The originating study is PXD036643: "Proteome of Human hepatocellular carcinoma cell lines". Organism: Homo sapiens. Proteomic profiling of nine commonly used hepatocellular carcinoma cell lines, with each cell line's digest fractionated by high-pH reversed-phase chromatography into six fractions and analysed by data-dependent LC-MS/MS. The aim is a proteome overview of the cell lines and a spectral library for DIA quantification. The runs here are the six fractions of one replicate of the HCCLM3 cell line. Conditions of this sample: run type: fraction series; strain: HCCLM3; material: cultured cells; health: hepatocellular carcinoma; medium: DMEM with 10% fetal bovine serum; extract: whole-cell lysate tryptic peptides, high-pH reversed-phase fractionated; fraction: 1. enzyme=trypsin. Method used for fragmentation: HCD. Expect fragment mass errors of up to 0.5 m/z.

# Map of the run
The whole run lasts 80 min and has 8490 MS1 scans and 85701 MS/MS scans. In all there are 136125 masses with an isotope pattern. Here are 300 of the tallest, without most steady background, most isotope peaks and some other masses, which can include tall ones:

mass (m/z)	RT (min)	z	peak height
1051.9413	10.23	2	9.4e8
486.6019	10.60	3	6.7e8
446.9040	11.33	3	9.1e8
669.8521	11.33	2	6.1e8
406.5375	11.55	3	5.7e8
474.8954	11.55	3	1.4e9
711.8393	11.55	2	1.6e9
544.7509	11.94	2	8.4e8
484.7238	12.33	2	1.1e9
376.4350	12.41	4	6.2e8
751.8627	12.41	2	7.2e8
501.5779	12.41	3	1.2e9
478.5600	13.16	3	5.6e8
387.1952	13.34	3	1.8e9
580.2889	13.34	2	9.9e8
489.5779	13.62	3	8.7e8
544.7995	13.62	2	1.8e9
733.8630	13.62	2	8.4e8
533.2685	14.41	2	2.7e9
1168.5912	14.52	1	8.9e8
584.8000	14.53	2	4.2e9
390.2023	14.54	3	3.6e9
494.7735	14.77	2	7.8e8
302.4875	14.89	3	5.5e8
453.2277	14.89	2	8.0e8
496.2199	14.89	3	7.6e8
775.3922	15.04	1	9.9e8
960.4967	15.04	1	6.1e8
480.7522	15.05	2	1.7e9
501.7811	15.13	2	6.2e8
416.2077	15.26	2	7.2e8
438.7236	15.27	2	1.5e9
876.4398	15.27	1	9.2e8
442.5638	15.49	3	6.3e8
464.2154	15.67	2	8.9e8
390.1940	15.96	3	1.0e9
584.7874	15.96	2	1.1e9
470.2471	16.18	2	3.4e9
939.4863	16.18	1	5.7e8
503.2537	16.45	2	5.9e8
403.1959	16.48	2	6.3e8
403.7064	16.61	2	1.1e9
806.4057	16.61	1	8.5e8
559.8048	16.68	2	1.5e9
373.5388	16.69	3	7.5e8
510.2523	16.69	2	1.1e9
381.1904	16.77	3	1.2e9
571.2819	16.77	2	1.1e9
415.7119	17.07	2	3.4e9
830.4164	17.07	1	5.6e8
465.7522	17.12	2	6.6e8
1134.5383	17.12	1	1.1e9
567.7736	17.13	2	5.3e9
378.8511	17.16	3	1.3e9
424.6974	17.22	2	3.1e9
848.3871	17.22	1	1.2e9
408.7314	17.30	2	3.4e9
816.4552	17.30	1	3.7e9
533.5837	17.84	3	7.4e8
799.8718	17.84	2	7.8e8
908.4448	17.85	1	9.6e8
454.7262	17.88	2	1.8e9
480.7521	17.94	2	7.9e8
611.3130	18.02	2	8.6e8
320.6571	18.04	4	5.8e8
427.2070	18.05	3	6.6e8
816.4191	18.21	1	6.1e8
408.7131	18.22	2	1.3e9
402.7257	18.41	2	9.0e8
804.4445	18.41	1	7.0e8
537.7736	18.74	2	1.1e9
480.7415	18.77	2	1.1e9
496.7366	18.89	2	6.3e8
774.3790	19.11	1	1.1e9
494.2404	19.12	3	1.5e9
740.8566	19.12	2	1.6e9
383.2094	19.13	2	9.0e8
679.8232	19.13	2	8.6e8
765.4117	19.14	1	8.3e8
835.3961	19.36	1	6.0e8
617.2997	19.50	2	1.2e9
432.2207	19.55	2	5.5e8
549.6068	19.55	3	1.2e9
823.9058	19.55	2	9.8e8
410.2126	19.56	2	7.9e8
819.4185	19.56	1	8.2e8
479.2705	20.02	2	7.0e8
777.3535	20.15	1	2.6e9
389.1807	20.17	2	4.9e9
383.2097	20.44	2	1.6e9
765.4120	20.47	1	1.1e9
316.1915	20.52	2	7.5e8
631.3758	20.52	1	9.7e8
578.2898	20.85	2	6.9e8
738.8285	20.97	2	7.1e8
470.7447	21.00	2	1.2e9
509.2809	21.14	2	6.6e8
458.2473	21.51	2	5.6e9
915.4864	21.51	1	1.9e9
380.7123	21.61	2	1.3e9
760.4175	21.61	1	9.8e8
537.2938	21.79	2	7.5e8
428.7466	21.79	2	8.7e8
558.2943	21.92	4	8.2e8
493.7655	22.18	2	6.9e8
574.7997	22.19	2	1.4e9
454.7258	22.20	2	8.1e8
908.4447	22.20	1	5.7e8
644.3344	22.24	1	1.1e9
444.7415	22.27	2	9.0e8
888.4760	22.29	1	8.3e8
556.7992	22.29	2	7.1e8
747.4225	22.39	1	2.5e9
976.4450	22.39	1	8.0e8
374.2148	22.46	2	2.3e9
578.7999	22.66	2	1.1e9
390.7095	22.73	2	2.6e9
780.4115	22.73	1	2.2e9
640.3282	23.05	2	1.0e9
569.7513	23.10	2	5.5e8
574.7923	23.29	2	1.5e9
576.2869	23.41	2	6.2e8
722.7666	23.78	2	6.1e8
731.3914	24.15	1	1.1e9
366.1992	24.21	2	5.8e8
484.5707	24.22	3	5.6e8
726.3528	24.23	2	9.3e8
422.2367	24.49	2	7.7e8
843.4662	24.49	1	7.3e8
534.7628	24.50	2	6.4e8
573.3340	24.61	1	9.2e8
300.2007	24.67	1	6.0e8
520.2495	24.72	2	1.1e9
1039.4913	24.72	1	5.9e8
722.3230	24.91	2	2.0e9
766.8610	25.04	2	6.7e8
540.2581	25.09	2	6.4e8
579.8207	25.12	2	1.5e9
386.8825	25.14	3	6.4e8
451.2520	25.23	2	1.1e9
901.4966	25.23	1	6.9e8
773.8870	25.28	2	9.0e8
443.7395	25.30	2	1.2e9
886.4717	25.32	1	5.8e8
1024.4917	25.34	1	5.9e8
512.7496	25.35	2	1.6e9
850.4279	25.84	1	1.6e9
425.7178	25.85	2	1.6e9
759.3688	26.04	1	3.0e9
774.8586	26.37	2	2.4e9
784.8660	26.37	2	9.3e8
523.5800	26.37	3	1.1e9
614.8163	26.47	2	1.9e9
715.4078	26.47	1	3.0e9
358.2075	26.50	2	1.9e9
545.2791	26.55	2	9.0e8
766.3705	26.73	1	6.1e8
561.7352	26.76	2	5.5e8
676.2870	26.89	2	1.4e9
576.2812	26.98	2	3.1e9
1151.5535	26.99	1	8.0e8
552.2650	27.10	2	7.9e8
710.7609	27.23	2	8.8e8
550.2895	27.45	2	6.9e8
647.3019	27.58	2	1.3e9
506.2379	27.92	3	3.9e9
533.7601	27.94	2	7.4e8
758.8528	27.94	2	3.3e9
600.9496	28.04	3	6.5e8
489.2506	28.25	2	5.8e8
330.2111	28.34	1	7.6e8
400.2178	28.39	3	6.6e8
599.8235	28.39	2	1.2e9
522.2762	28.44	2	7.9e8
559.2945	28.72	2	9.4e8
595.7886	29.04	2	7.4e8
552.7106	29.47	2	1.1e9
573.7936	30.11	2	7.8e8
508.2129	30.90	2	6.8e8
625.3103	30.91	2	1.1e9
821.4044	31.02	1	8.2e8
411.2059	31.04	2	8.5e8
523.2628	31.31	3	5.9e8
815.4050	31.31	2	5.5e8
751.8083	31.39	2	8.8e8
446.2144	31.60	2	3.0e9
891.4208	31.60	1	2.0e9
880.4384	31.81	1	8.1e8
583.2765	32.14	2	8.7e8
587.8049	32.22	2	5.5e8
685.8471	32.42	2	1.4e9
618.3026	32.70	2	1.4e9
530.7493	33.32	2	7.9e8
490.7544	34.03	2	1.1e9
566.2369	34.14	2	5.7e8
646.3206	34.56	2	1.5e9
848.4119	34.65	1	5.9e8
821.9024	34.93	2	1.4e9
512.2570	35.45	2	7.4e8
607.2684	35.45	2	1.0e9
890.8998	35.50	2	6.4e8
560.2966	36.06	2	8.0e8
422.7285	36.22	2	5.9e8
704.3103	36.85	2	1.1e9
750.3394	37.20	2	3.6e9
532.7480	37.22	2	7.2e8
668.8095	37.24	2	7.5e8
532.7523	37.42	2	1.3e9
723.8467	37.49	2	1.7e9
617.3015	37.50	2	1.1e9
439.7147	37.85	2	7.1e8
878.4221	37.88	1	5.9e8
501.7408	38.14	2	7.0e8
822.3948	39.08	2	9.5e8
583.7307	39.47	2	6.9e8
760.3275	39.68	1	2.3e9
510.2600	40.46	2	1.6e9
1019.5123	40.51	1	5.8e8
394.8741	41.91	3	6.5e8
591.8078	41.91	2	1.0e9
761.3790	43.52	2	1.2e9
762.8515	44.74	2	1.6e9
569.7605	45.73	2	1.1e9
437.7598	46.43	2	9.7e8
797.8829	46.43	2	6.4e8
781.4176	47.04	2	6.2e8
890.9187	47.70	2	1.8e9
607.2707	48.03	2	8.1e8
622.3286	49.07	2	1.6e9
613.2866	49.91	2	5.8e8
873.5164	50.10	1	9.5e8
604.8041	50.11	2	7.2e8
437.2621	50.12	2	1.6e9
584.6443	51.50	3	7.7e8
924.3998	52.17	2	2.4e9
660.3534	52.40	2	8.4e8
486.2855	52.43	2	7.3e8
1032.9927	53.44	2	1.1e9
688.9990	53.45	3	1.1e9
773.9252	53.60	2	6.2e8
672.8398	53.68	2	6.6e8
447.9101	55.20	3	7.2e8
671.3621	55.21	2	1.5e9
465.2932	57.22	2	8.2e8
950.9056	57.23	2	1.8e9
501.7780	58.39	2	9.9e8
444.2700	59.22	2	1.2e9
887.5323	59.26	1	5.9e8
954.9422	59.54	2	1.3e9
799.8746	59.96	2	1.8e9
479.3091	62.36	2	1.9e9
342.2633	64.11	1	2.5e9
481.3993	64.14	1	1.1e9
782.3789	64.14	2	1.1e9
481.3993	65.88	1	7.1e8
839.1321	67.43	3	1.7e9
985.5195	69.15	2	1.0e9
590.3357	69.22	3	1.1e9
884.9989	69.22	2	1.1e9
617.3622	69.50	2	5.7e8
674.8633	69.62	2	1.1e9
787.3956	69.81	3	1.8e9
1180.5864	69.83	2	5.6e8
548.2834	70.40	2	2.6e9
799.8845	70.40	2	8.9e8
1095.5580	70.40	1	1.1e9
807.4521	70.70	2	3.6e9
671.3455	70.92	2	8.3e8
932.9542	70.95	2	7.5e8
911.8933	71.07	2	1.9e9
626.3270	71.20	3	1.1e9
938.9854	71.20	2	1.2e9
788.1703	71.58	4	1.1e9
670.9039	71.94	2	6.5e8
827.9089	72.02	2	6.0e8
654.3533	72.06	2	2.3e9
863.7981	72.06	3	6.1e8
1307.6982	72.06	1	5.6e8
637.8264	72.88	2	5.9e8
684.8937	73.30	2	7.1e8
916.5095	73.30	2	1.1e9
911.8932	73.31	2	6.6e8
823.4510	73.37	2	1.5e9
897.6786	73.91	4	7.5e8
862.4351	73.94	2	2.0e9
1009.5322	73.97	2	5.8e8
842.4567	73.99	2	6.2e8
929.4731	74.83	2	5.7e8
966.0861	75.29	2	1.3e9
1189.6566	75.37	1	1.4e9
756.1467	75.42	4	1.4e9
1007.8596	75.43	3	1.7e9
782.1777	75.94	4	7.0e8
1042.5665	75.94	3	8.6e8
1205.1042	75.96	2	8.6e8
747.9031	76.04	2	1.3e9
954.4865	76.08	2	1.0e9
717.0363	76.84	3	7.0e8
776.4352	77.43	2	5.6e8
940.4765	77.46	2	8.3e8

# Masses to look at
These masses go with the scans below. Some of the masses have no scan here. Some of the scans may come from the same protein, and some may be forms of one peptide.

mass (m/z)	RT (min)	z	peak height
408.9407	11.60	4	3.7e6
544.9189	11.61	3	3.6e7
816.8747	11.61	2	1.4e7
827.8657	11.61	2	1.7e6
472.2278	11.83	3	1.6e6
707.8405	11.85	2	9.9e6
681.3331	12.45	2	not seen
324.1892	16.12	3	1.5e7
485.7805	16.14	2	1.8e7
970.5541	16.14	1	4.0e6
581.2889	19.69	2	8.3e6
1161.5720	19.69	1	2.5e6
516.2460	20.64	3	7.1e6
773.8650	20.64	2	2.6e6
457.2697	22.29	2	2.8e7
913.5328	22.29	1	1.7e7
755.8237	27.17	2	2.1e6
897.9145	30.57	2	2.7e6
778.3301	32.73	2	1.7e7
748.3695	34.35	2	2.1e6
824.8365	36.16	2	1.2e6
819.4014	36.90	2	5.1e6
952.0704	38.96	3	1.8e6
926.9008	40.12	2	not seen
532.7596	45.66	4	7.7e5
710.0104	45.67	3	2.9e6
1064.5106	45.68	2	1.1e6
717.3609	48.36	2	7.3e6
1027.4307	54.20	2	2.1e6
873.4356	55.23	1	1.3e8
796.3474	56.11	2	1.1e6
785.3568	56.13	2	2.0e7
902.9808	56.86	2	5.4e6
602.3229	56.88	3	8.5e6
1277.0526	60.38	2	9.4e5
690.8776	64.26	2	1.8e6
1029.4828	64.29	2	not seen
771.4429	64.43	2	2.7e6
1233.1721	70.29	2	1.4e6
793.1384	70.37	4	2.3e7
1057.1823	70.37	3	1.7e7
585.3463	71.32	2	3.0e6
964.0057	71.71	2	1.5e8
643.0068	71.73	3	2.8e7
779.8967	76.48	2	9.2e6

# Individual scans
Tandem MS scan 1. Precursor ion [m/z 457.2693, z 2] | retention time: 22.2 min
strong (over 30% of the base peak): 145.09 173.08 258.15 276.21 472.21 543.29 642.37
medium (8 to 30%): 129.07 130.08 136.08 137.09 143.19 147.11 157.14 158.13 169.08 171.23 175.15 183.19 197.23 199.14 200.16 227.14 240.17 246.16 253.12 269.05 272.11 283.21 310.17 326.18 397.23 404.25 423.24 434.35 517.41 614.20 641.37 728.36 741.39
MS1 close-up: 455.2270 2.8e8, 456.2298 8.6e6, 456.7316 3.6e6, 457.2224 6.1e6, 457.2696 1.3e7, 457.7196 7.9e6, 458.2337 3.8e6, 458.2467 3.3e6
Peptide matches:
- TAVVAPVEK (99%)
Source protein: CAP-Gly domain-containing linker protein 1 (CLIP1, P30622)
What each peak is:
- 147.11: y1+
- 276.21: y2+
- 472.21: y4+
- 543.29: y5+
- 642.37: y6+
- 741.39: y7+
- 173.08: b2+
- 272.11: b3+
- 129.07: y1-H2O+
- 258.15: y2-H2O+
- 145.09: a2+

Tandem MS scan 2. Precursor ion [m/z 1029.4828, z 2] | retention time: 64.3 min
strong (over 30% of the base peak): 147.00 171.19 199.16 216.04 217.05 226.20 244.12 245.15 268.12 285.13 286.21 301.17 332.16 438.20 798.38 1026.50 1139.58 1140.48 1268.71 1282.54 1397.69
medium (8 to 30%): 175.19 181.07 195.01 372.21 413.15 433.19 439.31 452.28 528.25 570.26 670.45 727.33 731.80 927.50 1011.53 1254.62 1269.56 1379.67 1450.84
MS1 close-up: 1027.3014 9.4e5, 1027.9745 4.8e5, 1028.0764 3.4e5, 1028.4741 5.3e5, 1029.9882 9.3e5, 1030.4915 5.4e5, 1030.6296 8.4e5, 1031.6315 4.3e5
Peptide matches:
- DTSEDIEELVEPVAAHGPK with a sodium ion in place of a proton (+21.982 Da) (unlocalised) (90%)
Source protein: 26S proteasome non-ATPase regulatory subunit 1 (PSMD1, Q99460)
What each peak is:
- 147.00: y1+
- 244.12: y2+
- 301.17: y3+
- 438.20: y4+
- 927.50: y9+
- 1026.50: y10+
- 1139.58: y11+
- 570.26: y11++
- 1268.71: y12+
- 1397.69: y13+
- 433.19: b4+
- 1282.54: b11+
- 226.20: y2-H2O+
- 1379.67: y13-H2O+ or b12+
- 1140.48: y11+ iso1
- 1269.56: y12+ iso1

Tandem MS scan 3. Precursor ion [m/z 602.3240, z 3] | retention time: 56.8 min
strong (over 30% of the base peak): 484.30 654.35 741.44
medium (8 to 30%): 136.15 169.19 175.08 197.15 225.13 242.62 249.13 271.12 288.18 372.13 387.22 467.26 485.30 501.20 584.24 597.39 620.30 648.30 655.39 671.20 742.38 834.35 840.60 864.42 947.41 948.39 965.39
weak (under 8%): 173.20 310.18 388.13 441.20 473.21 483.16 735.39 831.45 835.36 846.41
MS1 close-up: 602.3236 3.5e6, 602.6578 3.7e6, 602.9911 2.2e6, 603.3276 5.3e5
Peptide matches:
- IYSHFSETVSGLPVIR (99%)
Source protein: ATP-binding cassette sub-family C member 2 (ABCC2, Q92887)
What each peak is:
- 175.08: y1+
- 288.18: y2+
- 387.22: y3+
- 484.30: y4+
- 597.39: y5+
- 654.35: y6+
- 741.44: y7+
- 840.60: y8+
- 501.20: b4+
- 648.30: b5+
- 735.39: b6+
- 864.42: b7+
- 965.39: b8+
- 271.12: y2-NH3+
- 467.26: y4-NH3+
- 947.41: b8-H2O+
- 249.13: a2+
- 473.21: a4+
- 620.30: a5+
- 136.15: Y immonium
- 485.30: y4+ iso1
- 655.39: y6+ iso1
- 742.38: y7+ iso1
- 948.39: b8-H2O+ iso1

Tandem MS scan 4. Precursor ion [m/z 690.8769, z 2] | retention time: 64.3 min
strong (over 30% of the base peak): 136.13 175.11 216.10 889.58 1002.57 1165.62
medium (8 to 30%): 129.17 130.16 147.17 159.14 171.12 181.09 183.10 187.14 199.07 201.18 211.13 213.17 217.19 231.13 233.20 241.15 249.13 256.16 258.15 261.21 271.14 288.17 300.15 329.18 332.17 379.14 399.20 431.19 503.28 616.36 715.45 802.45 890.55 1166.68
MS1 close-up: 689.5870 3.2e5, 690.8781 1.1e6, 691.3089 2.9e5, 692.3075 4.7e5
Peptide matches:
- SQYLSSVLSQIR (99%)
Source protein: Kelch repeat and BTB domain-containing protein 2 (KBTBD2, Q8IY47)
What each peak is:
- 175.11: y1+
- 288.17: y2+
- 503.28: y4+
- 616.36: y5+
- 715.45: y6+
- 802.45: y7+
- 889.58: y8+
- 1002.57: y9+
- 1165.62: y10+
- 216.10: b2+
- 379.14: b3+
- 271.14: y2-NH3+
- 399.20: y3-NH3+
- 199.07: b2-NH3+
- 136.13: Y immonium
- 890.55: y8+ iso1
- 1166.68: y10+ iso1

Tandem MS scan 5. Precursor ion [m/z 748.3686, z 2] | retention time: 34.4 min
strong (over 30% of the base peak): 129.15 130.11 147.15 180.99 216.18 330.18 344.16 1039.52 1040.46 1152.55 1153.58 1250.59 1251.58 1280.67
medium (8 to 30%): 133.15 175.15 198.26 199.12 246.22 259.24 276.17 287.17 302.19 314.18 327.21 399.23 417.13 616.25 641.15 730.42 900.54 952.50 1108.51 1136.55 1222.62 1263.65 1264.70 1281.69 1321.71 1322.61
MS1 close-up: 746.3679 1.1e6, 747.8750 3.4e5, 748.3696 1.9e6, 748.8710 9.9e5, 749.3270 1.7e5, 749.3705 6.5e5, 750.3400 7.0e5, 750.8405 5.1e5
Peptide matches:
- SQQLSALQEENVK plus a sodium ion in place of a proton (+21.982 Da), site not determined (90%)
Source protein: CAP-Gly domain-containing linker protein 1 (CLIP1, P30622)
What each peak is:
- 147.15: y1+
- 246.22: y2+
- 952.50: y8+
- 1039.52: y9+
- 1152.55: y10+
- 1280.67: y11+
- 641.15: y11++
- 216.18: b2+
- 344.16: b3+
- 1136.55: b10+
- 1250.59: b11+
- 129.15: y1-H2O+
- 1263.65: y11-NH3+
- 198.26: b2-H2O+
- 199.12: b2-NH3+
- 327.21: b3-NH3+
- 1108.51: a10+
- 1222.62: a11+
- 1321.71: a12+
- 1040.46: y9+ iso1
- 1153.58: y10+ iso1
- 1264.70: y11-NH3+ iso1
- 1281.69: y11+ iso1

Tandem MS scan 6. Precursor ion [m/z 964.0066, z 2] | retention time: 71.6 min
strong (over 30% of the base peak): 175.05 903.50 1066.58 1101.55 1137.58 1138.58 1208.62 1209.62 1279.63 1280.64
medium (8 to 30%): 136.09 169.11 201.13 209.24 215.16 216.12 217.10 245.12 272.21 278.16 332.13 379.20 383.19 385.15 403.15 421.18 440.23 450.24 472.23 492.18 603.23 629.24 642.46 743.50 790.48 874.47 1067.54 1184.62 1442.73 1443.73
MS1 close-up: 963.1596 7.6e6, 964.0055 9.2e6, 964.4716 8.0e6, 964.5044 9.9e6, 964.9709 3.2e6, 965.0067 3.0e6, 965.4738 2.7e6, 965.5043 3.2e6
Peptide matches:
- VGLTNYAAAYC(cam)TGLLLAR (99%)
Source protein: Large ribosomal subunit protein uL18 (RPL5, P46777)
What each peak is:
- 175.05: y1+
- 472.23: y4+
- 642.46: y6+
- 743.50: y7+
- 903.50: y8+
- 1066.58: y9+
- 1137.58: y10+
- 1208.62: y11+
- 1279.63: y12+
- 1442.73: y13+
- 790.48: b8+
- 1184.62: b11+
- 136.09: Y immonium
- 1067.54: y9+ iso1
- 1138.58: y10+ iso1
- 1209.62: y11+ iso1
- 1280.64: y12+ iso1
- 1443.73: y13+ iso1

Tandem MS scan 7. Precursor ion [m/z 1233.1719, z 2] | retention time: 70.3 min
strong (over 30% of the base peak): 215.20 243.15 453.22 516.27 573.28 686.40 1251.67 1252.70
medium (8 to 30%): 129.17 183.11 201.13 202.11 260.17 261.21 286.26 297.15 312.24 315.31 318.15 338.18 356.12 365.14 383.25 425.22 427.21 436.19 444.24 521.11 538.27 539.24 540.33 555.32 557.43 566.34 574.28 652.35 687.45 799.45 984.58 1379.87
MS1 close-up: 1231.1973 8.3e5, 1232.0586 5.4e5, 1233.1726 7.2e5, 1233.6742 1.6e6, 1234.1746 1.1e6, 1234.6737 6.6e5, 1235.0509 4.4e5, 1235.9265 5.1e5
Peptide matches:
- EILSNIN(deam)GIMKPGLNAILGPTGGGK (90%)
Source protein: Broad substrate specificity ATP-binding cassette transporter ABCG2 (ABCG2, Q9UNQ0)
What each peak is:
- 318.15: y4+
- 516.27: y6+
- 573.28: y7+
- 686.40: y8+
- 799.45: y9+
- 984.58: y11+
- 1251.67: y14+
- 1379.87: y15+
- 243.15: b2+
- 356.12: b3+
- 557.43: b5+
- 129.17: y1-H2O+
- 555.32: y7-H2O+
- 338.18: b3-H2O+
- 425.22: b4-H2O+
- 539.24: b5-H2O+
- 652.35: b6-H2O+
- 215.20: a2+
- 574.28: y7+ iso1
- 687.45: y8+ iso1
- 1252.70: y14+ iso1

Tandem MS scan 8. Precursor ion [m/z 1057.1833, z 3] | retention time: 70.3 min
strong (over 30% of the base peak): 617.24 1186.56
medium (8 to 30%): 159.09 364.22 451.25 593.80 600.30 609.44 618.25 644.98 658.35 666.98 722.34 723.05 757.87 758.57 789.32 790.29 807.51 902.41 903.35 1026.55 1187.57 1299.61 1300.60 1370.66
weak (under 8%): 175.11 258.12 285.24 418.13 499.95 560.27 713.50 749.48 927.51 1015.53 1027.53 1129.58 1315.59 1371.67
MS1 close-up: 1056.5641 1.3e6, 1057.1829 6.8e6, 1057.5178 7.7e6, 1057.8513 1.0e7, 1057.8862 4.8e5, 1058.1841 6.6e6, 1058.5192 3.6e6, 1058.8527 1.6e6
Peptide matches:
- LLHSPHQNVC(cam)EQAVWALGNIIGDGPQC(cam)R (99%)
Source protein: Importin subunit alpha-3 (KPNA4, O00629)
What each peak is:
- 175.11: y1+
- 560.27: y4+
- 617.24: y5+
- 789.32: y7+
- 902.41: y8+
- 1015.53: y9+
- 1129.58: y10+
- 1299.61: y12+
- 1370.66: y13+
- 364.22: b3+
- 451.25: b4+
- 927.51: b8+
- 1026.55: b9+
- 1315.59: b11+
- 658.35: b11++
- 722.34: b12++
- 757.87: b13++
- 807.51: b14++
- 593.80: b10++ or y11++
- 1186.56: y11+ or b10+
- 159.09: W immonium
- 618.25: y5+ iso1
- 790.29: y7+ iso1
- 903.35: y8+ iso1
- 1027.53: b9+ iso1
- 1300.60: y12+ iso1
- 1371.67: y13+ iso1

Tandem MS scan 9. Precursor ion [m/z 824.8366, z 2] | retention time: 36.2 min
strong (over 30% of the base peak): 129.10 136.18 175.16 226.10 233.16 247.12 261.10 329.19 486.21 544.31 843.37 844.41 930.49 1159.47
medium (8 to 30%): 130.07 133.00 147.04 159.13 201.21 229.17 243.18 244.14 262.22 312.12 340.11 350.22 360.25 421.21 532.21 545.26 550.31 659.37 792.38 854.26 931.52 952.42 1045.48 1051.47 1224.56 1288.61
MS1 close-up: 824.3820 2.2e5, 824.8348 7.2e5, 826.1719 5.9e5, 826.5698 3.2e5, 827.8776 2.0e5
Peptide matches:
- GEYTFVC(cam)NQEGC(cam)GK (95%)
Source protein: Metal regulatory transcription factor 1 (MTF1, Q14872)
What each peak is:
- 147.04: y1+
- 421.21: y4+
- 550.31: y5+
- 792.38: y7+
- 952.42: y8+
- 1051.47: y9+
- 350.22: b3+
- 129.10: y1-H2O+
- 532.21: y5-H2O+
- 159.13: a2+
- 136.18: Y immonium

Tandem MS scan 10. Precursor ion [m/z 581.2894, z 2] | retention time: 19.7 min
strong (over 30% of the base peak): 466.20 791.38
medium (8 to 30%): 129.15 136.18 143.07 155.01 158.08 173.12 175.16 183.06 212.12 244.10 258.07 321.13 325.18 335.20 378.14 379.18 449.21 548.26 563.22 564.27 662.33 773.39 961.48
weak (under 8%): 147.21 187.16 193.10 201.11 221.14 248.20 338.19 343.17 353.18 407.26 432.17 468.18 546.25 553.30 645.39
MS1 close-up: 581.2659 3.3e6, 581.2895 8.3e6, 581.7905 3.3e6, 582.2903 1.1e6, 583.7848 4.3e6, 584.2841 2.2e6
Peptide matches:
- EAGIENVNSTK (99%)
Source protein: ATP-binding cassette sub-family C member 2 (ABCC2, Q92887)
What each peak is:
- 147.21: y1+
- 248.20: y2+
- 335.20: y3+
- 449.21: y4+
- 548.26: y5+
- 662.33: y6+
- 791.38: y7+
- 961.48: y9+
- 201.11: b2+
- 258.07: b3+
- 129.15: y1-H2O+
- 432.17: y4-NH3+
- 645.39: y6-NH3+
- 773.39: y7-H2O+
- 183.06: b2-H2O+
- 353.18: b4-H2O+
- 173.12: a2+
- 343.17: a4+

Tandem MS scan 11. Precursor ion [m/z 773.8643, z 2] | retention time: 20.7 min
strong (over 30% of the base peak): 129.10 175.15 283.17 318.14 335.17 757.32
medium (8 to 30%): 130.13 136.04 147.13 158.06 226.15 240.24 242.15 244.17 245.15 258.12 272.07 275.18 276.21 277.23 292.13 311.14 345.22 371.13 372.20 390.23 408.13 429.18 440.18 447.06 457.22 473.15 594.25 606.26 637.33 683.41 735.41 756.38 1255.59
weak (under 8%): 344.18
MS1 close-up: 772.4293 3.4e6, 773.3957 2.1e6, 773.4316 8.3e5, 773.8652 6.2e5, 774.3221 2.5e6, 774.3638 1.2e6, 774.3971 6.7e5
Peptide matches:
- YKEDYIETDDKK (99%)
Source protein: Serine/threonine-protein kinase LMTK2 (LMTK2, Q8IWU2)
What each peak is:
- 147.13: y1+
- 390.23: y3+
- 606.26: y5+
- 735.41: y6+
- 1255.59: y10+
- 292.13: b2+
- 129.10: y1-H2O+
- 258.12: y2-NH3+
- 372.20: y3-H2O+
- 275.18: y2+ or b2-NH3+

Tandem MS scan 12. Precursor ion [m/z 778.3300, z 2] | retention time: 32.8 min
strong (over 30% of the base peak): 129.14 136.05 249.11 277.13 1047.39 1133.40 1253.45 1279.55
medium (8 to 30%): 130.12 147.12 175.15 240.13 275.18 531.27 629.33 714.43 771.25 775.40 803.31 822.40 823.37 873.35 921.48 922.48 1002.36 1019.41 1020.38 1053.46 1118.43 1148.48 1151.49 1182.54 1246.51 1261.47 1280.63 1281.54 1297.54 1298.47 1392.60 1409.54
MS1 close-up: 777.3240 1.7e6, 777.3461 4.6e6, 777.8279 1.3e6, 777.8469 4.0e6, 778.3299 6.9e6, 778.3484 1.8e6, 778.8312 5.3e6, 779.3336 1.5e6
Peptide matches:
- YLMEEDEDAYKK with a sodium ion in place of a proton (+21.982 Da) (unlocalised) (90%)
Source protein: Large ribosomal subunit protein uL18 (RPL5, P46777)
What each peak is:
- 147.12: y1+
- 275.18: y2+
- 775.40: y6+
- 1019.41: y8+
- 1148.48: y9+
- 1279.55: y10+
- 1392.60: y11+
- 277.13: b2+
- 1047.39: b8+
- 1118.43: b9+
- 1409.54: b11+
- 129.14: y1-H2O+
- 629.33: y5-NH3+
- 873.35: y7-NH3+
- 1002.36: y8-NH3+
- 1261.47: y10-H2O+
- 249.11: a2+
- 1253.45: a10+
- 1020.38: y8+ iso1
- 1280.63: y10+ iso1

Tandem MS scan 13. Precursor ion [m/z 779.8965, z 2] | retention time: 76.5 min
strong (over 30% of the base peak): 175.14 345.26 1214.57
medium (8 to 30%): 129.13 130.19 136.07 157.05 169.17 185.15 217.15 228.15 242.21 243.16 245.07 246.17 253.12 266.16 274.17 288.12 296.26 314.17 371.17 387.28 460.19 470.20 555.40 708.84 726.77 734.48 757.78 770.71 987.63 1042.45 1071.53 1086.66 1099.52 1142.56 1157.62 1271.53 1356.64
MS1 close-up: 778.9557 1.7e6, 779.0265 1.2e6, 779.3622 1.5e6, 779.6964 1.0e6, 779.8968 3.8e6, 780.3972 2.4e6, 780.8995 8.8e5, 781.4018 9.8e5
Peptide matches:
- LC(cam)LISTFLEDGIR with a sodium ion in place of a proton (+21.982 Da); the site is not settled (75%)
- SLWQGAERGGGERR (5%)
- anything else (20%)
More than one sequence is compatible with the scan.
Source protein: Surfeit locus protein 4 (SURF4, O15260), if the peptide is right
What each peak is for the leading candidate:
- 175.14: y1+
- 288.12: y2+
- 345.26: y3+
- 460.19: y4+
- 274.17: b2+
- 387.28: b3+
- 1099.52: b9+
- 1214.57: b10+
- 1271.53: b11+
- 157.05: y1-H2O+
- 1042.45: y9-NH3+
- 246.17: a2+
- 1071.53: a9+
- 1356.64: a12+
- 770.71: precursor-H2O++

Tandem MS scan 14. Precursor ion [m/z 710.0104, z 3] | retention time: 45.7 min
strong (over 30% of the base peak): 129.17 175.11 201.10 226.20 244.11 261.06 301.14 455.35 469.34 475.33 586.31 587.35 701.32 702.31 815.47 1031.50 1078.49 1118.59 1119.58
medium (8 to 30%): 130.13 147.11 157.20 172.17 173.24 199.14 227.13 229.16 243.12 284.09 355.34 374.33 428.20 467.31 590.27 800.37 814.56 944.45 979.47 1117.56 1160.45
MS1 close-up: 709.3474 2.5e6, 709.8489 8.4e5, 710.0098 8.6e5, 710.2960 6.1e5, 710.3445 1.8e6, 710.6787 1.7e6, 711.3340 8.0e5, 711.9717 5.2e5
Peptide matches:
- LDKAEDQHLVEMEDTLNK (99%)
Source protein: CAP-Gly domain-containing linker protein 1 (CLIP1, P30622)
What each peak is:
- 147.11: y1+
- 261.06: y2+
- 374.33: y3+
- 475.33: y4+
- 590.27: y5+
- 979.47: y8+
- 1078.49: y9+
- 229.16: b2+
- 428.20: b4+
- 800.37: b7+
- 469.34: b8++
- 129.17: y1-H2O+
- 243.12: y2-H2O+
- 244.11: y2-NH3+
- 701.32: y6-H2O+
- 201.10: a2+

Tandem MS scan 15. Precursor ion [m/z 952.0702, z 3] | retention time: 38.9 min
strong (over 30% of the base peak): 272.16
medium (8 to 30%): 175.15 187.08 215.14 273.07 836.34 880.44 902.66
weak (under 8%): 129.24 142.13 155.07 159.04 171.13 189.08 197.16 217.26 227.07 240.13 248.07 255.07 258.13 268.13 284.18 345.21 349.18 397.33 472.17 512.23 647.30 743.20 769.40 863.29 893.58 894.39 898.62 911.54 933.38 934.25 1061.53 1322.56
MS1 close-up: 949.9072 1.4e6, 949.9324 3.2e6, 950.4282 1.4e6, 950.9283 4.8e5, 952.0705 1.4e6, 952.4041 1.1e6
Peptide matches:
- LTSC(cam)TPGLEDEKEASENETDMEDPR isolated at M+1 (90%)
Source protein: Nesprin-2 (SYNE2, Q8WXH0)
What each peak is:
- 175.15: y1+
- 272.16: y2+
- 647.30: y5+
- 863.29: y7+
- 1322.56: y11+
- 880.44: y23+++
- 215.14: b2+
- 255.07: y2-NH3+
- 197.16: b2-H2O+
- 284.18: b3-H2O+
- 187.08: a2+

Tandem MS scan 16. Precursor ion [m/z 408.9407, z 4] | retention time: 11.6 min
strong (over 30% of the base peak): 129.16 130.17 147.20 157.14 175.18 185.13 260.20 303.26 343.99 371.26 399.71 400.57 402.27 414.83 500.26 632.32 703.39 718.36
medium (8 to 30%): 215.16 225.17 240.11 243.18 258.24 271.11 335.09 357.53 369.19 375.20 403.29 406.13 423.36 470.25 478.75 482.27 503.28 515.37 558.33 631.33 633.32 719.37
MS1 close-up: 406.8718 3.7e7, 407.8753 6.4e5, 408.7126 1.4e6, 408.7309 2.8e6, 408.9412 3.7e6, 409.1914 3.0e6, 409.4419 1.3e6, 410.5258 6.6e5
Peptide matches:
- KMETSHNQC(cam)QELK (99%)
Source protein: CAP-Gly domain-containing linker protein 1 (CLIP1, P30622)
What each peak is:
- 147.20: y1+
- 357.53: b6++
- 414.83: b7++
- 478.75: b8++
- 129.16: y1-H2O+
- 243.18: b2-NH3+ or y2-NH3+
- 260.20: y2+ or b2+
- 371.26: b3-H2O+ or y3-H2O+

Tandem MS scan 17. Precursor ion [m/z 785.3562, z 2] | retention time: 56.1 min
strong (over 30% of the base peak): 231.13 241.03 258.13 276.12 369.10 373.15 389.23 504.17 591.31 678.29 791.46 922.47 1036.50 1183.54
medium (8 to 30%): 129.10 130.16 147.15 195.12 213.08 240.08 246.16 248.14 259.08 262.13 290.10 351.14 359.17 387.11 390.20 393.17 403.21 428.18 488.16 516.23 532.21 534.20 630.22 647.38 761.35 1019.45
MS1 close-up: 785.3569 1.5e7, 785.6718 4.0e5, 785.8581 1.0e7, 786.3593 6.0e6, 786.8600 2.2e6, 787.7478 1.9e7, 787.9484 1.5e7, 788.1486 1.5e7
Peptide matches:
- EEQFNMLSSDLEK (99%)
Source protein: CAP-Gly domain-containing linker protein 1 (CLIP1, P30622)
What each peak is:
- 147.15: y1+
- 276.12: y2+
- 389.23: y3+
- 504.17: y4+
- 591.31: y5+
- 678.29: y6+
- 791.46: y7+
- 922.47: y8+
- 1036.50: y9+
- 1183.54: y10+
- 387.11: b3+
- 534.20: b4+
- 129.10: y1-H2O+
- 258.13: y2-H2O+
- 1019.45: y9-NH3+
- 647.38: y11-H2O++
- 241.03: b2-H2O+
- 369.10: b3-H2O+
- 516.23: b4-H2O+
- 630.22: b5-H2O+
- 761.35: b6-H2O+
- 231.13: a2+
- 359.17: a3+

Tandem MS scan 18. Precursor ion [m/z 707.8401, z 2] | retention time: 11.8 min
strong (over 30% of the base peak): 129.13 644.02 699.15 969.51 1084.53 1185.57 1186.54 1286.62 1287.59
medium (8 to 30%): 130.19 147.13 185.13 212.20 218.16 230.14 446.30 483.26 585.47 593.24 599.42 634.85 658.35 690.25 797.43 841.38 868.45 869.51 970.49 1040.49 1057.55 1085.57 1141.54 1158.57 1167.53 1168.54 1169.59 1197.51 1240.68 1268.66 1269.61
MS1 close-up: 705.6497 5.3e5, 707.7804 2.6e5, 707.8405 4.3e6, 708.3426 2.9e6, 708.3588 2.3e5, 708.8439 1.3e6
Peptide matches:
- TQAHTQQNMVEK (90%)
Source protein: NEDD4-binding protein 1 (N4BP1, O75113)
What each peak is:
- 147.13: y1+
- 1185.57: y10+
- 593.24: y10++
- 230.14: b2+
- 1040.49: b9+
- 1268.66: b11+
- 634.85: b11++
- 129.13: y1-H2O+
- 1167.53: y10-H2O+
- 1168.54: y10-NH3+
- 212.20: b2-H2O+
- 1240.68: a11+
- 699.15: precursor-H2O++
- 1186.54: y10+ iso1
- 1269.61: b11+ iso1

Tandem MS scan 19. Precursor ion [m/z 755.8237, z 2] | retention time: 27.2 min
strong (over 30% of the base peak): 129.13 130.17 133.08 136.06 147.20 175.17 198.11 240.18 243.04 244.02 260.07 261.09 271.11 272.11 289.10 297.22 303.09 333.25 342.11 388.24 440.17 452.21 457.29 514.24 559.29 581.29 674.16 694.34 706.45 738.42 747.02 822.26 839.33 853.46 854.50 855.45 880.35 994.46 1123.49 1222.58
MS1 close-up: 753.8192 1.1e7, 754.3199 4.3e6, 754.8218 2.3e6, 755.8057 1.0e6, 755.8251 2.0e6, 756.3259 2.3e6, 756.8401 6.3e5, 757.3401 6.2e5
Peptide matches:
- QC(cam)VENADLPEGEK, carrying a sodium ion in place of a proton (+21.982 Da) at an undetermined site (90%)
Source protein: 26S proteasome non-ATPase regulatory subunit 1 (PSMD1, Q99460)
What each peak is:
- 147.20: y1+
- 333.25: y3+
- 559.29: y5+
- 880.35: y8+
- 994.46: y9+
- 1123.49: y10+
- 1222.58: y11+
- 289.10: b2+
- 388.24: b3+
- 839.33: b7+
- 129.13: y1-H2O+
- 271.11: b2-H2O+
- 272.11: b2-NH3+
- 747.02: precursor-H2O++

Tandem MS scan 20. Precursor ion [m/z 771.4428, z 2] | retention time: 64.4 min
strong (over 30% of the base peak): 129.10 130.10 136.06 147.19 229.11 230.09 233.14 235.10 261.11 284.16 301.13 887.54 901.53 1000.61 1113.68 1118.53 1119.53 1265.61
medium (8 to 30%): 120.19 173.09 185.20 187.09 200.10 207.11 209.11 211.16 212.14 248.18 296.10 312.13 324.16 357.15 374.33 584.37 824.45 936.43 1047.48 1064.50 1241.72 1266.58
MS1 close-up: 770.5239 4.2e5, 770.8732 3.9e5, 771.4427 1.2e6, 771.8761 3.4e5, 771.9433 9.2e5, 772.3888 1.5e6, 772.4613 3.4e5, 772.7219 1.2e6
Peptide matches:
- DGGAQLLFRPLLNK (99%)
Source protein: Anoctamin-10 (ANO10, Q9NW15)
What each peak is:
- 147.19: y1+
- 261.11: y2+
- 374.33: y3+
- 584.37: y5+
- 887.54: y7+
- 1000.61: y8+
- 1113.68: y9+
- 1241.72: y10+
- 173.09: b2+
- 230.09: b3+
- 301.13: b4+
- 129.10: y1-H2O+
- 357.15: y3-NH3+
- 212.14: b3-H2O+
- 120.19: F immonium

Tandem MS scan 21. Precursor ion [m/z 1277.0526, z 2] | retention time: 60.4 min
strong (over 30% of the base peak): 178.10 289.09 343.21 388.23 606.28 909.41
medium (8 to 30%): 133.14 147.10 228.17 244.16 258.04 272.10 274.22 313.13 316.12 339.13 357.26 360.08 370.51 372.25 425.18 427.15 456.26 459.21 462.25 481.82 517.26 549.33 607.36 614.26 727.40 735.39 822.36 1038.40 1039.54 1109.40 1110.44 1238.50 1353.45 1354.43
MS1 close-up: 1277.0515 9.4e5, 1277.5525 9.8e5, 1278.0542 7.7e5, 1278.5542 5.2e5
Peptide matches:
- C(cam)QVENLQSLQDEAESSEGSWEK (99%)
Source protein: Nesprin-2 (SYNE2, Q8WXH0)
What each peak is:
- 147.10: y1+
- 462.25: y3+
- 549.33: y4+
- 606.28: y5+
- 735.39: y6+
- 822.36: y7+
- 909.41: y8+
- 1038.40: y9+
- 1109.40: y10+
- 1238.50: y11+
- 1353.45: y12+
- 289.09: b2+
- 388.23: b3+
- 517.26: b4+
- 272.10: b2-NH3+
- 614.26: b5-NH3+
- 727.40: b6-NH3+
- 133.14: a1+
- 360.08: a3+
- 607.36: y5+ iso1
- 1110.44: y10+ iso1
- 1354.43: y12+ iso1

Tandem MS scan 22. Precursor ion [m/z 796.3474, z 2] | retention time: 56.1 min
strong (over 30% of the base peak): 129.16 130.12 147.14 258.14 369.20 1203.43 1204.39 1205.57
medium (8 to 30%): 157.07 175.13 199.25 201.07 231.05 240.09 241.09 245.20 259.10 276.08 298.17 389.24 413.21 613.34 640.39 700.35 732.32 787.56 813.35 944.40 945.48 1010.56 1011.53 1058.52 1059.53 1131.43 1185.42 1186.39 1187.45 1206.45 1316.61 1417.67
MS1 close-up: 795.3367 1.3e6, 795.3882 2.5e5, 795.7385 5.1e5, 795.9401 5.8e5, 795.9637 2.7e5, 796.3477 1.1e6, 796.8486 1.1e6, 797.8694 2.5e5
Against scan 17, this peptide measures about 21.98 Da heavier. The peaks in common include that scan's y1+, y2+ and y3+. Moved by the same mass: scan 17's y5+ to 613.34, y6+ to 700.35, y7+ to 813.35, y8+ to 944.40, y9+ to 1058.52.
Peptide matches:
- EEQFNMLSSDLEK plus a sodium ion in place of a proton (+21.982 Da), site not determined (90%)
Source protein: CAP-Gly domain-containing linker protein 1 (CLIP1, P30622)
What each peak is:
- 147.14: y1+
- 276.08: y2+
- 389.24: y3+
- 613.34: y5+
- 700.35: y6+
- 813.35: y7+
- 944.40: y8+
- 1058.52: y9+
- 1205.57: y10+
- 732.32: y12++
- 259.10: b2+
- 1203.43: b10+
- 1316.61: b11+
- 129.16: y1-H2O+
- 130.12: y1-NH3+
- 258.14: y2-H2O+
- 241.09: b2-H2O+
- 369.20: b3-H2O+
- 1185.42: b10-H2O+
- 231.05: a2+
- 787.56: precursor-H2O++
- 1059.53: y9+ iso1
- 1186.39: b10-H2O+ iso1
- 1204.39: b10+ iso1
- 1206.45: y10+ iso1

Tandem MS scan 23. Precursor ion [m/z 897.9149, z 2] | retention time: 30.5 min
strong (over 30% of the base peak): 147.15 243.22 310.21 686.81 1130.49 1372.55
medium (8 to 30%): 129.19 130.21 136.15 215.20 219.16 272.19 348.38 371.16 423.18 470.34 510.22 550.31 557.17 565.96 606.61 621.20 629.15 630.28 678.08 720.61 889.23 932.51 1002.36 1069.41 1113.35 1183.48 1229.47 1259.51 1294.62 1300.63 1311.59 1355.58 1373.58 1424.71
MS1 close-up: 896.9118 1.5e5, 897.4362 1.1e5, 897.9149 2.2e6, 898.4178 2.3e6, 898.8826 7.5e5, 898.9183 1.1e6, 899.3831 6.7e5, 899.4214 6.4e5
Peptide matches:
- IEQLQNHENEDIYK with a sodium ion in place of a proton (+21.982 Da); the site is not settled (90%)
Source protein: Importin subunit alpha-3 (KPNA4, O00629)
What each peak is:
- 147.15: y1+
- 310.21: y2+
- 423.18: y3+
- 932.51: y7+
- 1069.41: y8+
- 1183.48: y9+
- 1311.59: y10+
- 1424.71: y11+
- 243.22: b2+
- 371.16: b3+
- 1372.55: b11+
- 686.81: b11++
- 129.19: y1-H2O+
- 1294.62: y10-NH3+
- 1355.58: b11-NH3+
- 215.20: a2+
- 889.23: precursor-H2O++
- 136.15: Y immonium
- 1373.58: b11+ iso1

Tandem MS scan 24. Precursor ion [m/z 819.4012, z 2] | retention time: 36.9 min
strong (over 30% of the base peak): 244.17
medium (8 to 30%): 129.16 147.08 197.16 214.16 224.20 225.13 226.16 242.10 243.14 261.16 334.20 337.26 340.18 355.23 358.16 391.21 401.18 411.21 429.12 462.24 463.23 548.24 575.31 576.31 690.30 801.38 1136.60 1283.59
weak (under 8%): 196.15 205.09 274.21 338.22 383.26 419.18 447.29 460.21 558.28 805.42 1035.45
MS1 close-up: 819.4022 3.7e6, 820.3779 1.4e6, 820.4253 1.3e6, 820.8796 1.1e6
Peptide matches:
- QLIFTTEDN(deam)GKENK (90%)
Source protein: Translin-associated protein X (TSNAX, Q99598)
What each peak is:
- 147.08: y1+
- 261.16: y2+
- 575.31: y5+
- 690.30: y6+
- 1136.60: y10+
- 1283.59: y11+
- 242.10: b2+
- 355.23: b3+
- 129.16: y1-H2O+
- 244.17: y2-NH3+
- 558.28: y5-NH3+
- 224.20: b2-H2O+
- 337.26: b3-H2O+
- 214.16: a2+
- 576.31: y5+ iso1

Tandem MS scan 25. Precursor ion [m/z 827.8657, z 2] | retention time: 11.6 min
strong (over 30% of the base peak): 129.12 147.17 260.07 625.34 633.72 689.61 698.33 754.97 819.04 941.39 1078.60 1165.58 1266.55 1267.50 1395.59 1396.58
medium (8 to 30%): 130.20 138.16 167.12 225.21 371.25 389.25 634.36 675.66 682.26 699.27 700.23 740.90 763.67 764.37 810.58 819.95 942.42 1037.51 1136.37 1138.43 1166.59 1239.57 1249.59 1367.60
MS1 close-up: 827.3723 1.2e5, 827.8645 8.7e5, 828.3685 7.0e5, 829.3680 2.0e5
Peptide matches:
- KMETSHNQC(cam)QELK, carrying a sodium ion in place of a proton (+21.982 Da) at an undetermined site (90%)
Source protein: CAP-Gly domain-containing linker protein 1 (CLIP1, P30622)
What each peak is:
- 147.17: y1+
- 941.39: y7+
- 1078.60: y8+
- 1165.58: y9+
- 1266.55: y10+
- 633.72: y10++
- 1395.59: y11+
- 763.67: y12++
- 389.25: b3+
- 129.12: y1-H2O+
- 682.26: y5-NH3+
- 1249.59: y10-NH3+
- 371.25: b3-H2O+
- 1367.60: a11+
- 260.07: b2+ or y2+
- 698.33: y11++ or b11++
- 754.97: b12++ or y12-H2O++
- 819.04: precursor-H2O++
- 942.42: y7+ iso1
- 1166.59: y9+ iso1
- 1267.50: y10+ iso1
- 1396.58: y11+ iso1

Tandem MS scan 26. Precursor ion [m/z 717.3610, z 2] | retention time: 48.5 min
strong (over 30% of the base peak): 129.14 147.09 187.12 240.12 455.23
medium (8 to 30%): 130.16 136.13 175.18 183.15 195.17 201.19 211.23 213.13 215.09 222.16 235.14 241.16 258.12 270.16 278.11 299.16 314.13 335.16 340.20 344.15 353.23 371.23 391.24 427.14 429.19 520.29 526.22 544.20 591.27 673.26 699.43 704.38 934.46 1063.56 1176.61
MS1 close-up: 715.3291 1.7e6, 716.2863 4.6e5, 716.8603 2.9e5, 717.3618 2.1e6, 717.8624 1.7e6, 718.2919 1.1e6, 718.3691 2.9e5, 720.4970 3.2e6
Peptide matches:
- EKLEN(deam)DIAEIMK (95%)
Source protein: CAP-Gly domain-containing linker protein 1 (CLIP1, P30622)
What each peak is:
- 147.09: y1+
- 278.11: y2+
- 391.24: y3+
- 520.29: y4+
- 591.27: y5+
- 704.38: y6+
- 934.46: y8+
- 1063.56: y9+
- 1176.61: y10+
- 258.12: b2+
- 371.23: b3+
- 129.14: y1-H2O+
- 240.12: b2-H2O+
- 353.23: b3-H2O+

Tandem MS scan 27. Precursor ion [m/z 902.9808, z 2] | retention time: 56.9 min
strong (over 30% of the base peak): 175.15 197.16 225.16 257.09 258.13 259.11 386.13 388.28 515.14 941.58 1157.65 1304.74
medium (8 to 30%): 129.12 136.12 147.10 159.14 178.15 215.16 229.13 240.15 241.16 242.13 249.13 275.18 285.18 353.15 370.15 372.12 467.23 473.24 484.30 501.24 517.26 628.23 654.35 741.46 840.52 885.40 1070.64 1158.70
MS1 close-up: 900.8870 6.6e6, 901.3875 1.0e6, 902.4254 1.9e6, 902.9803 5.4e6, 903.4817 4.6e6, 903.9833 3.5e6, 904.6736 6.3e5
The same neutral mass as scan 3, at another charge and at about the same time. Recurring here: that scan's b4+, y1+, y4+, y6+, y7+ and y8+.
Peptide matches:
- IYSHFSETVSGLPVIR (99%)
Source protein: ATP-binding cassette sub-family C member 2 (ABCC2, Q92887)
What each peak is:
- 175.15: y1+
- 484.30: y4+
- 654.35: y6+
- 741.46: y7+
- 840.52: y8+
- 941.58: y9+
- 1070.64: y10+
- 1157.65: y11+
- 1304.74: y12+
- 501.24: b4+
- 370.15: y3-NH3+
- 467.23: y4-NH3+
- 259.11: b2-H2O+
- 249.13: a2+
- 473.24: a4+
- 136.12: Y immonium
- 1158.70: y11+ iso1

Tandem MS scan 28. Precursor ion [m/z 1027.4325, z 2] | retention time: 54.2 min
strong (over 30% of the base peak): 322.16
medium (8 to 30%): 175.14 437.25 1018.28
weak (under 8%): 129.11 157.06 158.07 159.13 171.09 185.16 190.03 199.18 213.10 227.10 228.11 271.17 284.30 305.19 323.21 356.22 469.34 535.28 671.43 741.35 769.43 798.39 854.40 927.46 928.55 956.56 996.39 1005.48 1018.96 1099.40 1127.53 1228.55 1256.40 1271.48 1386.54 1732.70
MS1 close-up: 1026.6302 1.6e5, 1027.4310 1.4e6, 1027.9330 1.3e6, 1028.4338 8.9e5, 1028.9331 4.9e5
Peptide matches:
- ASSTPSSETQEEFVDDFR + a sodium ion in place of a proton (+21.982 Da) (site open) (40%)
- anything else (60%)
Source protein: CAP-Gly domain-containing linker protein 1 (CLIP1, P30622), if the peptide is right
What each peak is:
- 175.14: y1+
- 322.16: y2+
- 437.25: y3+
- 798.39: y6+
- 927.46: y7+
- 854.40: y14++
- 159.13: b2+
- 769.43: b8+
- 1127.53: b11+
- 1256.40: b12+
- 1732.70: b16+
- 157.06: y1-H2O+
- 305.19: y2-NH3+
- 535.28: y4-NH3+
- 228.11: b3-H2O+
- 1386.54: b13-NH3+
- 741.35: a8+
- 1099.40: a11+
- 1228.55: a12+
- 1018.28: precursor-H2O++
- 928.55: y7+ iso1

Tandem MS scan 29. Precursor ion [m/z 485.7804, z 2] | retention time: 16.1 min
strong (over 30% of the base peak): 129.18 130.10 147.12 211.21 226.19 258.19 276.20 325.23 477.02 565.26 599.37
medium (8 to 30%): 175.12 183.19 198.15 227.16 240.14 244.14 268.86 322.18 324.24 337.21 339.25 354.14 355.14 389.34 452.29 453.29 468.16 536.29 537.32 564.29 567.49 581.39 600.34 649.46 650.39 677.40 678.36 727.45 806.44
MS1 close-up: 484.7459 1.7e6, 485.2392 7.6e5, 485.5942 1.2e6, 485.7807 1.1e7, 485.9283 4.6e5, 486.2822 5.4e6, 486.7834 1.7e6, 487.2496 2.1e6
Peptide matches:
- QDKPLIEK (99%)
Source protein: Broad substrate specificity ATP-binding cassette transporter ABCG2 (ABCG2, Q9UNQ0)
What each peak is:
- 147.12: y1+
- 276.20: y2+
- 389.34: y3+
- 599.37: y5+
- 727.45: y6+
- 244.14: b2+
- 129.18: y1-H2O+
- 581.39: y5-H2O+
- 226.19: b2-H2O+
- 354.14: b3-H2O+
- 452.29: b4-NH3+
- 564.29: b5-H2O+
- 677.40: b6-H2O+
- 806.44: b7-H2O+
- 477.02: precursor-H2O++
- 600.34: y5+ iso1

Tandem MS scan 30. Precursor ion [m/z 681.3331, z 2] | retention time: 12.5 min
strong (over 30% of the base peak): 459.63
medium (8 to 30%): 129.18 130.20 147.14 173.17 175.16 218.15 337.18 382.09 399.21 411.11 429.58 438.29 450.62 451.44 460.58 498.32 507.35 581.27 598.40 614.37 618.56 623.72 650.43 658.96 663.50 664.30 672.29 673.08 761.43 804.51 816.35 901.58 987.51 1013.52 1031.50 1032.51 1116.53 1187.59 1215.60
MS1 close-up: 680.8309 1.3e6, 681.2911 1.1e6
Peptide matches:
- QETGREDGGTLAK (90%)
Source protein: Ubiquitin carboxyl-terminal hydrolase 8 (USP8, P40818)
What each peak is:
- 147.14: y1+
- 218.15: y2+
- 816.35: b7+
- 1031.50: b10+
- 1215.60: b12+
- 129.18: y1-H2O+
- 399.21: b4-NH3+
- 1013.52: b10-H2O+
- 672.29: precursor-H2O++
- 1032.51: b10+ iso1

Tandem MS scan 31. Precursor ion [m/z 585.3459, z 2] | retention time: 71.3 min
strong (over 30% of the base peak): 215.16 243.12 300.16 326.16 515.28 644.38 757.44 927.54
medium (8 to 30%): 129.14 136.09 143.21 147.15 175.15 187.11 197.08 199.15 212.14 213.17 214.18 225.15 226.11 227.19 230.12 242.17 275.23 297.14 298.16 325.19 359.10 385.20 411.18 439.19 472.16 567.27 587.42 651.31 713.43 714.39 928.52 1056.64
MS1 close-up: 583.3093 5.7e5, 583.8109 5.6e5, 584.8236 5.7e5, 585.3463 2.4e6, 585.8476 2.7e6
Peptide matches:
- ELGILSLTPAR (98%)
Source protein: NEDD4-binding protein 1 (N4BP1, O75113)
What each peak is:
- 175.15: y1+
- 644.38: y6+
- 757.44: y7+
- 927.54: y9+
- 243.12: b2+
- 300.16: b3+
- 325.19: y3-H2O+
- 326.16: y3-NH3+
- 225.15: b2-H2O+
- 226.11: b2-NH3+
- 215.16: a2+
- 385.20: a4+
- 928.52: y9+ iso1

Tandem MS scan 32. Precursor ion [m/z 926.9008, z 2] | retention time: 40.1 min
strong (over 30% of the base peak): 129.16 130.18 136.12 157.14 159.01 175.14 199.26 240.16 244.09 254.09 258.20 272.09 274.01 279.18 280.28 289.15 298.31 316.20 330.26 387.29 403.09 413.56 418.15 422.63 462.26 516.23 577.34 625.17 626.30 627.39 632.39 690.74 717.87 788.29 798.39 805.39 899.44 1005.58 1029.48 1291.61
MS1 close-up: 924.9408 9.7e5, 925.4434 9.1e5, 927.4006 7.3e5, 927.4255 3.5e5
Peptide matches:
- IC(cam)EQSTESLNNDWEK (90%)
Source protein: Centrosomal protein of 112 kDa (CEP112, Q8N8E3)
What each peak is:
- 462.26: y3+
- 577.34: y4+
- 805.39: y6+
- 1005.58: y8+
- 274.01: b2+
- 403.09: b3+
- 129.16: y1-H2O+
- 159.01: W immonium

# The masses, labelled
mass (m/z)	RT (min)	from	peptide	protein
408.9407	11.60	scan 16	KMETSHNQC(cam)QELK	CLIP1
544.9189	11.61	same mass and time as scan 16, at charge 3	KMETSHNQC(cam)QELK	CLIP1
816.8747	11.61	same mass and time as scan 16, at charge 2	KMETSHNQC(cam)QELK	CLIP1
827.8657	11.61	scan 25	KMETSHNQC(cam)QELK and a sodium ion in place of a proton (+21.982 Da), position not fixed by the fragments	CLIP1
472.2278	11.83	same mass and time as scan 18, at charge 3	TQAHTQQNMVEK	N4BP1
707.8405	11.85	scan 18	TQAHTQQNMVEK	N4BP1
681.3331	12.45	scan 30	QETGREDGGTLAK	USP8
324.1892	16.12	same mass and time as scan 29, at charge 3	QDKPLIEK	ABCG2
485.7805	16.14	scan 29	QDKPLIEK	ABCG2
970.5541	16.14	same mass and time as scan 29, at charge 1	QDKPLIEK	ABCG2
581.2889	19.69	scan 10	EAGIENVNSTK	ABCC2
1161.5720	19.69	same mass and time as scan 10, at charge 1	EAGIENVNSTK	ABCC2
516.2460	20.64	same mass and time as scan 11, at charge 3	YKEDYIETDDKK	LMTK2
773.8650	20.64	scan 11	YKEDYIETDDKK	LMTK2
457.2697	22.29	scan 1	TAVVAPVEK	CLIP1
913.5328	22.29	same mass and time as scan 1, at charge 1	TAVVAPVEK	CLIP1
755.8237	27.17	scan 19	QC(cam)VENADLPEGEK with a sodium ion in place of a proton (+21.982 Da) (unlocalised)	PSMD1
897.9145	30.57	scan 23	IEQLQNHENEDIYK with a sodium ion in place of a proton (+21.982 Da) (unlocalised)	KPNA4
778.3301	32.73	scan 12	YLMEEDEDAYKK plus a sodium ion in place of a proton (+21.982 Da), site not determined	RPL5
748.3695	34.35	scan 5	SQQLSALQEENVK and a sodium ion in place of a proton (+21.982 Da), position not fixed by the fragments	CLIP1
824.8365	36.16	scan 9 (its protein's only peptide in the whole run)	GEYTFVC(cam)NQEGC(cam)GK	MTF1 (rests on one peptide)
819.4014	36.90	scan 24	QLIFTTEDN(deam)GKENK	TSNAX
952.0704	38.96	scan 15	LTSC(cam)TPGLEDEKEASENETDMEDPR isolated at M+1	SYNE2
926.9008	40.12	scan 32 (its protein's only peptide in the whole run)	IC(cam)EQSTESLNNDWEK	CEP112 (rests on one peptide)
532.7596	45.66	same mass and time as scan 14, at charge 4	LDKAEDQHLVEMEDTLNK	CLIP1
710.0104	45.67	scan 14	LDKAEDQHLVEMEDTLNK	CLIP1
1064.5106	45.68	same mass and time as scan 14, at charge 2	LDKAEDQHLVEMEDTLNK	CLIP1
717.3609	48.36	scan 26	EKLEN(deam)DIAEIMK	CLIP1
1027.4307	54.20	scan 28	ASSTPSSETQEEFVDDFR + a sodium ion in place of a proton (+21.982 Da) (site open) (only a guess)	CLIP1, if the peptide is right
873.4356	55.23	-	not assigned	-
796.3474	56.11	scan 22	EEQFNMLSSDLEK with a sodium ion in place of a proton (+21.982 Da) (unlocalised)	CLIP1
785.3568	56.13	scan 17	EEQFNMLSSDLEK	CLIP1
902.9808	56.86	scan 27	IYSHFSETVSGLPVIR	ABCC2
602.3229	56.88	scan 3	IYSHFSETVSGLPVIR	ABCC2
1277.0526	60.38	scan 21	C(cam)QVENLQSLQDEAESSEGSWEK	SYNE2
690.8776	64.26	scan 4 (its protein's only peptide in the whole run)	SQYLSSVLSQIR	KBTBD2 (rests on one peptide)
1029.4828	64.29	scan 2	DTSEDIEELVEPVAAHGPK with a sodium ion in place of a proton (+21.982 Da); the site is not settled	PSMD1
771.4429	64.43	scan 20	DGGAQLLFRPLLNK	ANO10
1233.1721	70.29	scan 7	EILSNIN(deam)GIMKPGLNAILGPTGGGK	ABCG2
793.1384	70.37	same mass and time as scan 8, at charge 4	LLHSPHQNVC(cam)EQAVWALGNIIGDGPQC(cam)R	KPNA4
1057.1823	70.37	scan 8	LLHSPHQNVC(cam)EQAVWALGNIIGDGPQC(cam)R	KPNA4
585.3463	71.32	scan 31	ELGILSLTPAR	N4BP1
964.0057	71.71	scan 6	VGLTNYAAAYC(cam)TGLLLAR	RPL5
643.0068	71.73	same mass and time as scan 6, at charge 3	VGLTNYAAAYC(cam)TGLLLAR	RPL5
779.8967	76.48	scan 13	LC(cam)LISTFLEDGIR + a sodium ion in place of a proton (+21.982 Da) (site open) (uncertain)	SURF4, if the peptide is right

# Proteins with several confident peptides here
- Scans 1, 5, 14, 16, 17, 22, 25 and 26: 6 peptides of CAP-Gly domain-containing linker protein 1 (CLIP1, P30622). These scans cover residues 27-35, 717-734, 885-897, 924-935, 1014-1026 and 1169-1181 of its 1438 residues. Scan 28 may belong here too.
- Scans 2 and 19: 2 peptides of 26S proteasome non-ATPase regulatory subunit 1 (PSMD1, Q99460). These scans cover residues 111-123 and 916-934 of its 953 residues.
- Scans 3, 10 and 27: 2 peptides of ATP-binding cassette sub-family C member 2 (ABCC2, Q92887). These scans cover residues 1159-1174 and 1534-1544 of its 1545 residues.
- Scans 6 and 12: 2 peptides of Large ribosomal subunit protein uL18 (RPL5, P46777). These scans cover residues 90-107 and 210-221 of its 297 residues.
- Scans 7 and 29: 2 peptides of Broad substrate specificity ATP-binding cassette transporter ABCG2 (ABCG2, Q9UNQ0). These scans cover residues 62-86 and 324-331 of its 655 residues.
- Scans 8 and 23: 2 peptides of Importin subunit alpha-3 (KPNA4, O00629). These scans cover residues 165-192 and 462-475 of its 521 residues.
- Scans 15 and 21: 2 peptides of Nesprin-2 (SYNE2, Q8WXH0). These scans cover residues 5315-5336 and 6347-6371 of its 6885 residues.
- Scans 18 and 31: 2 peptides of NEDD4-binding protein 1 (N4BP1, O75113). These scans cover residues 430-441 and 683-693 of its 896 residues.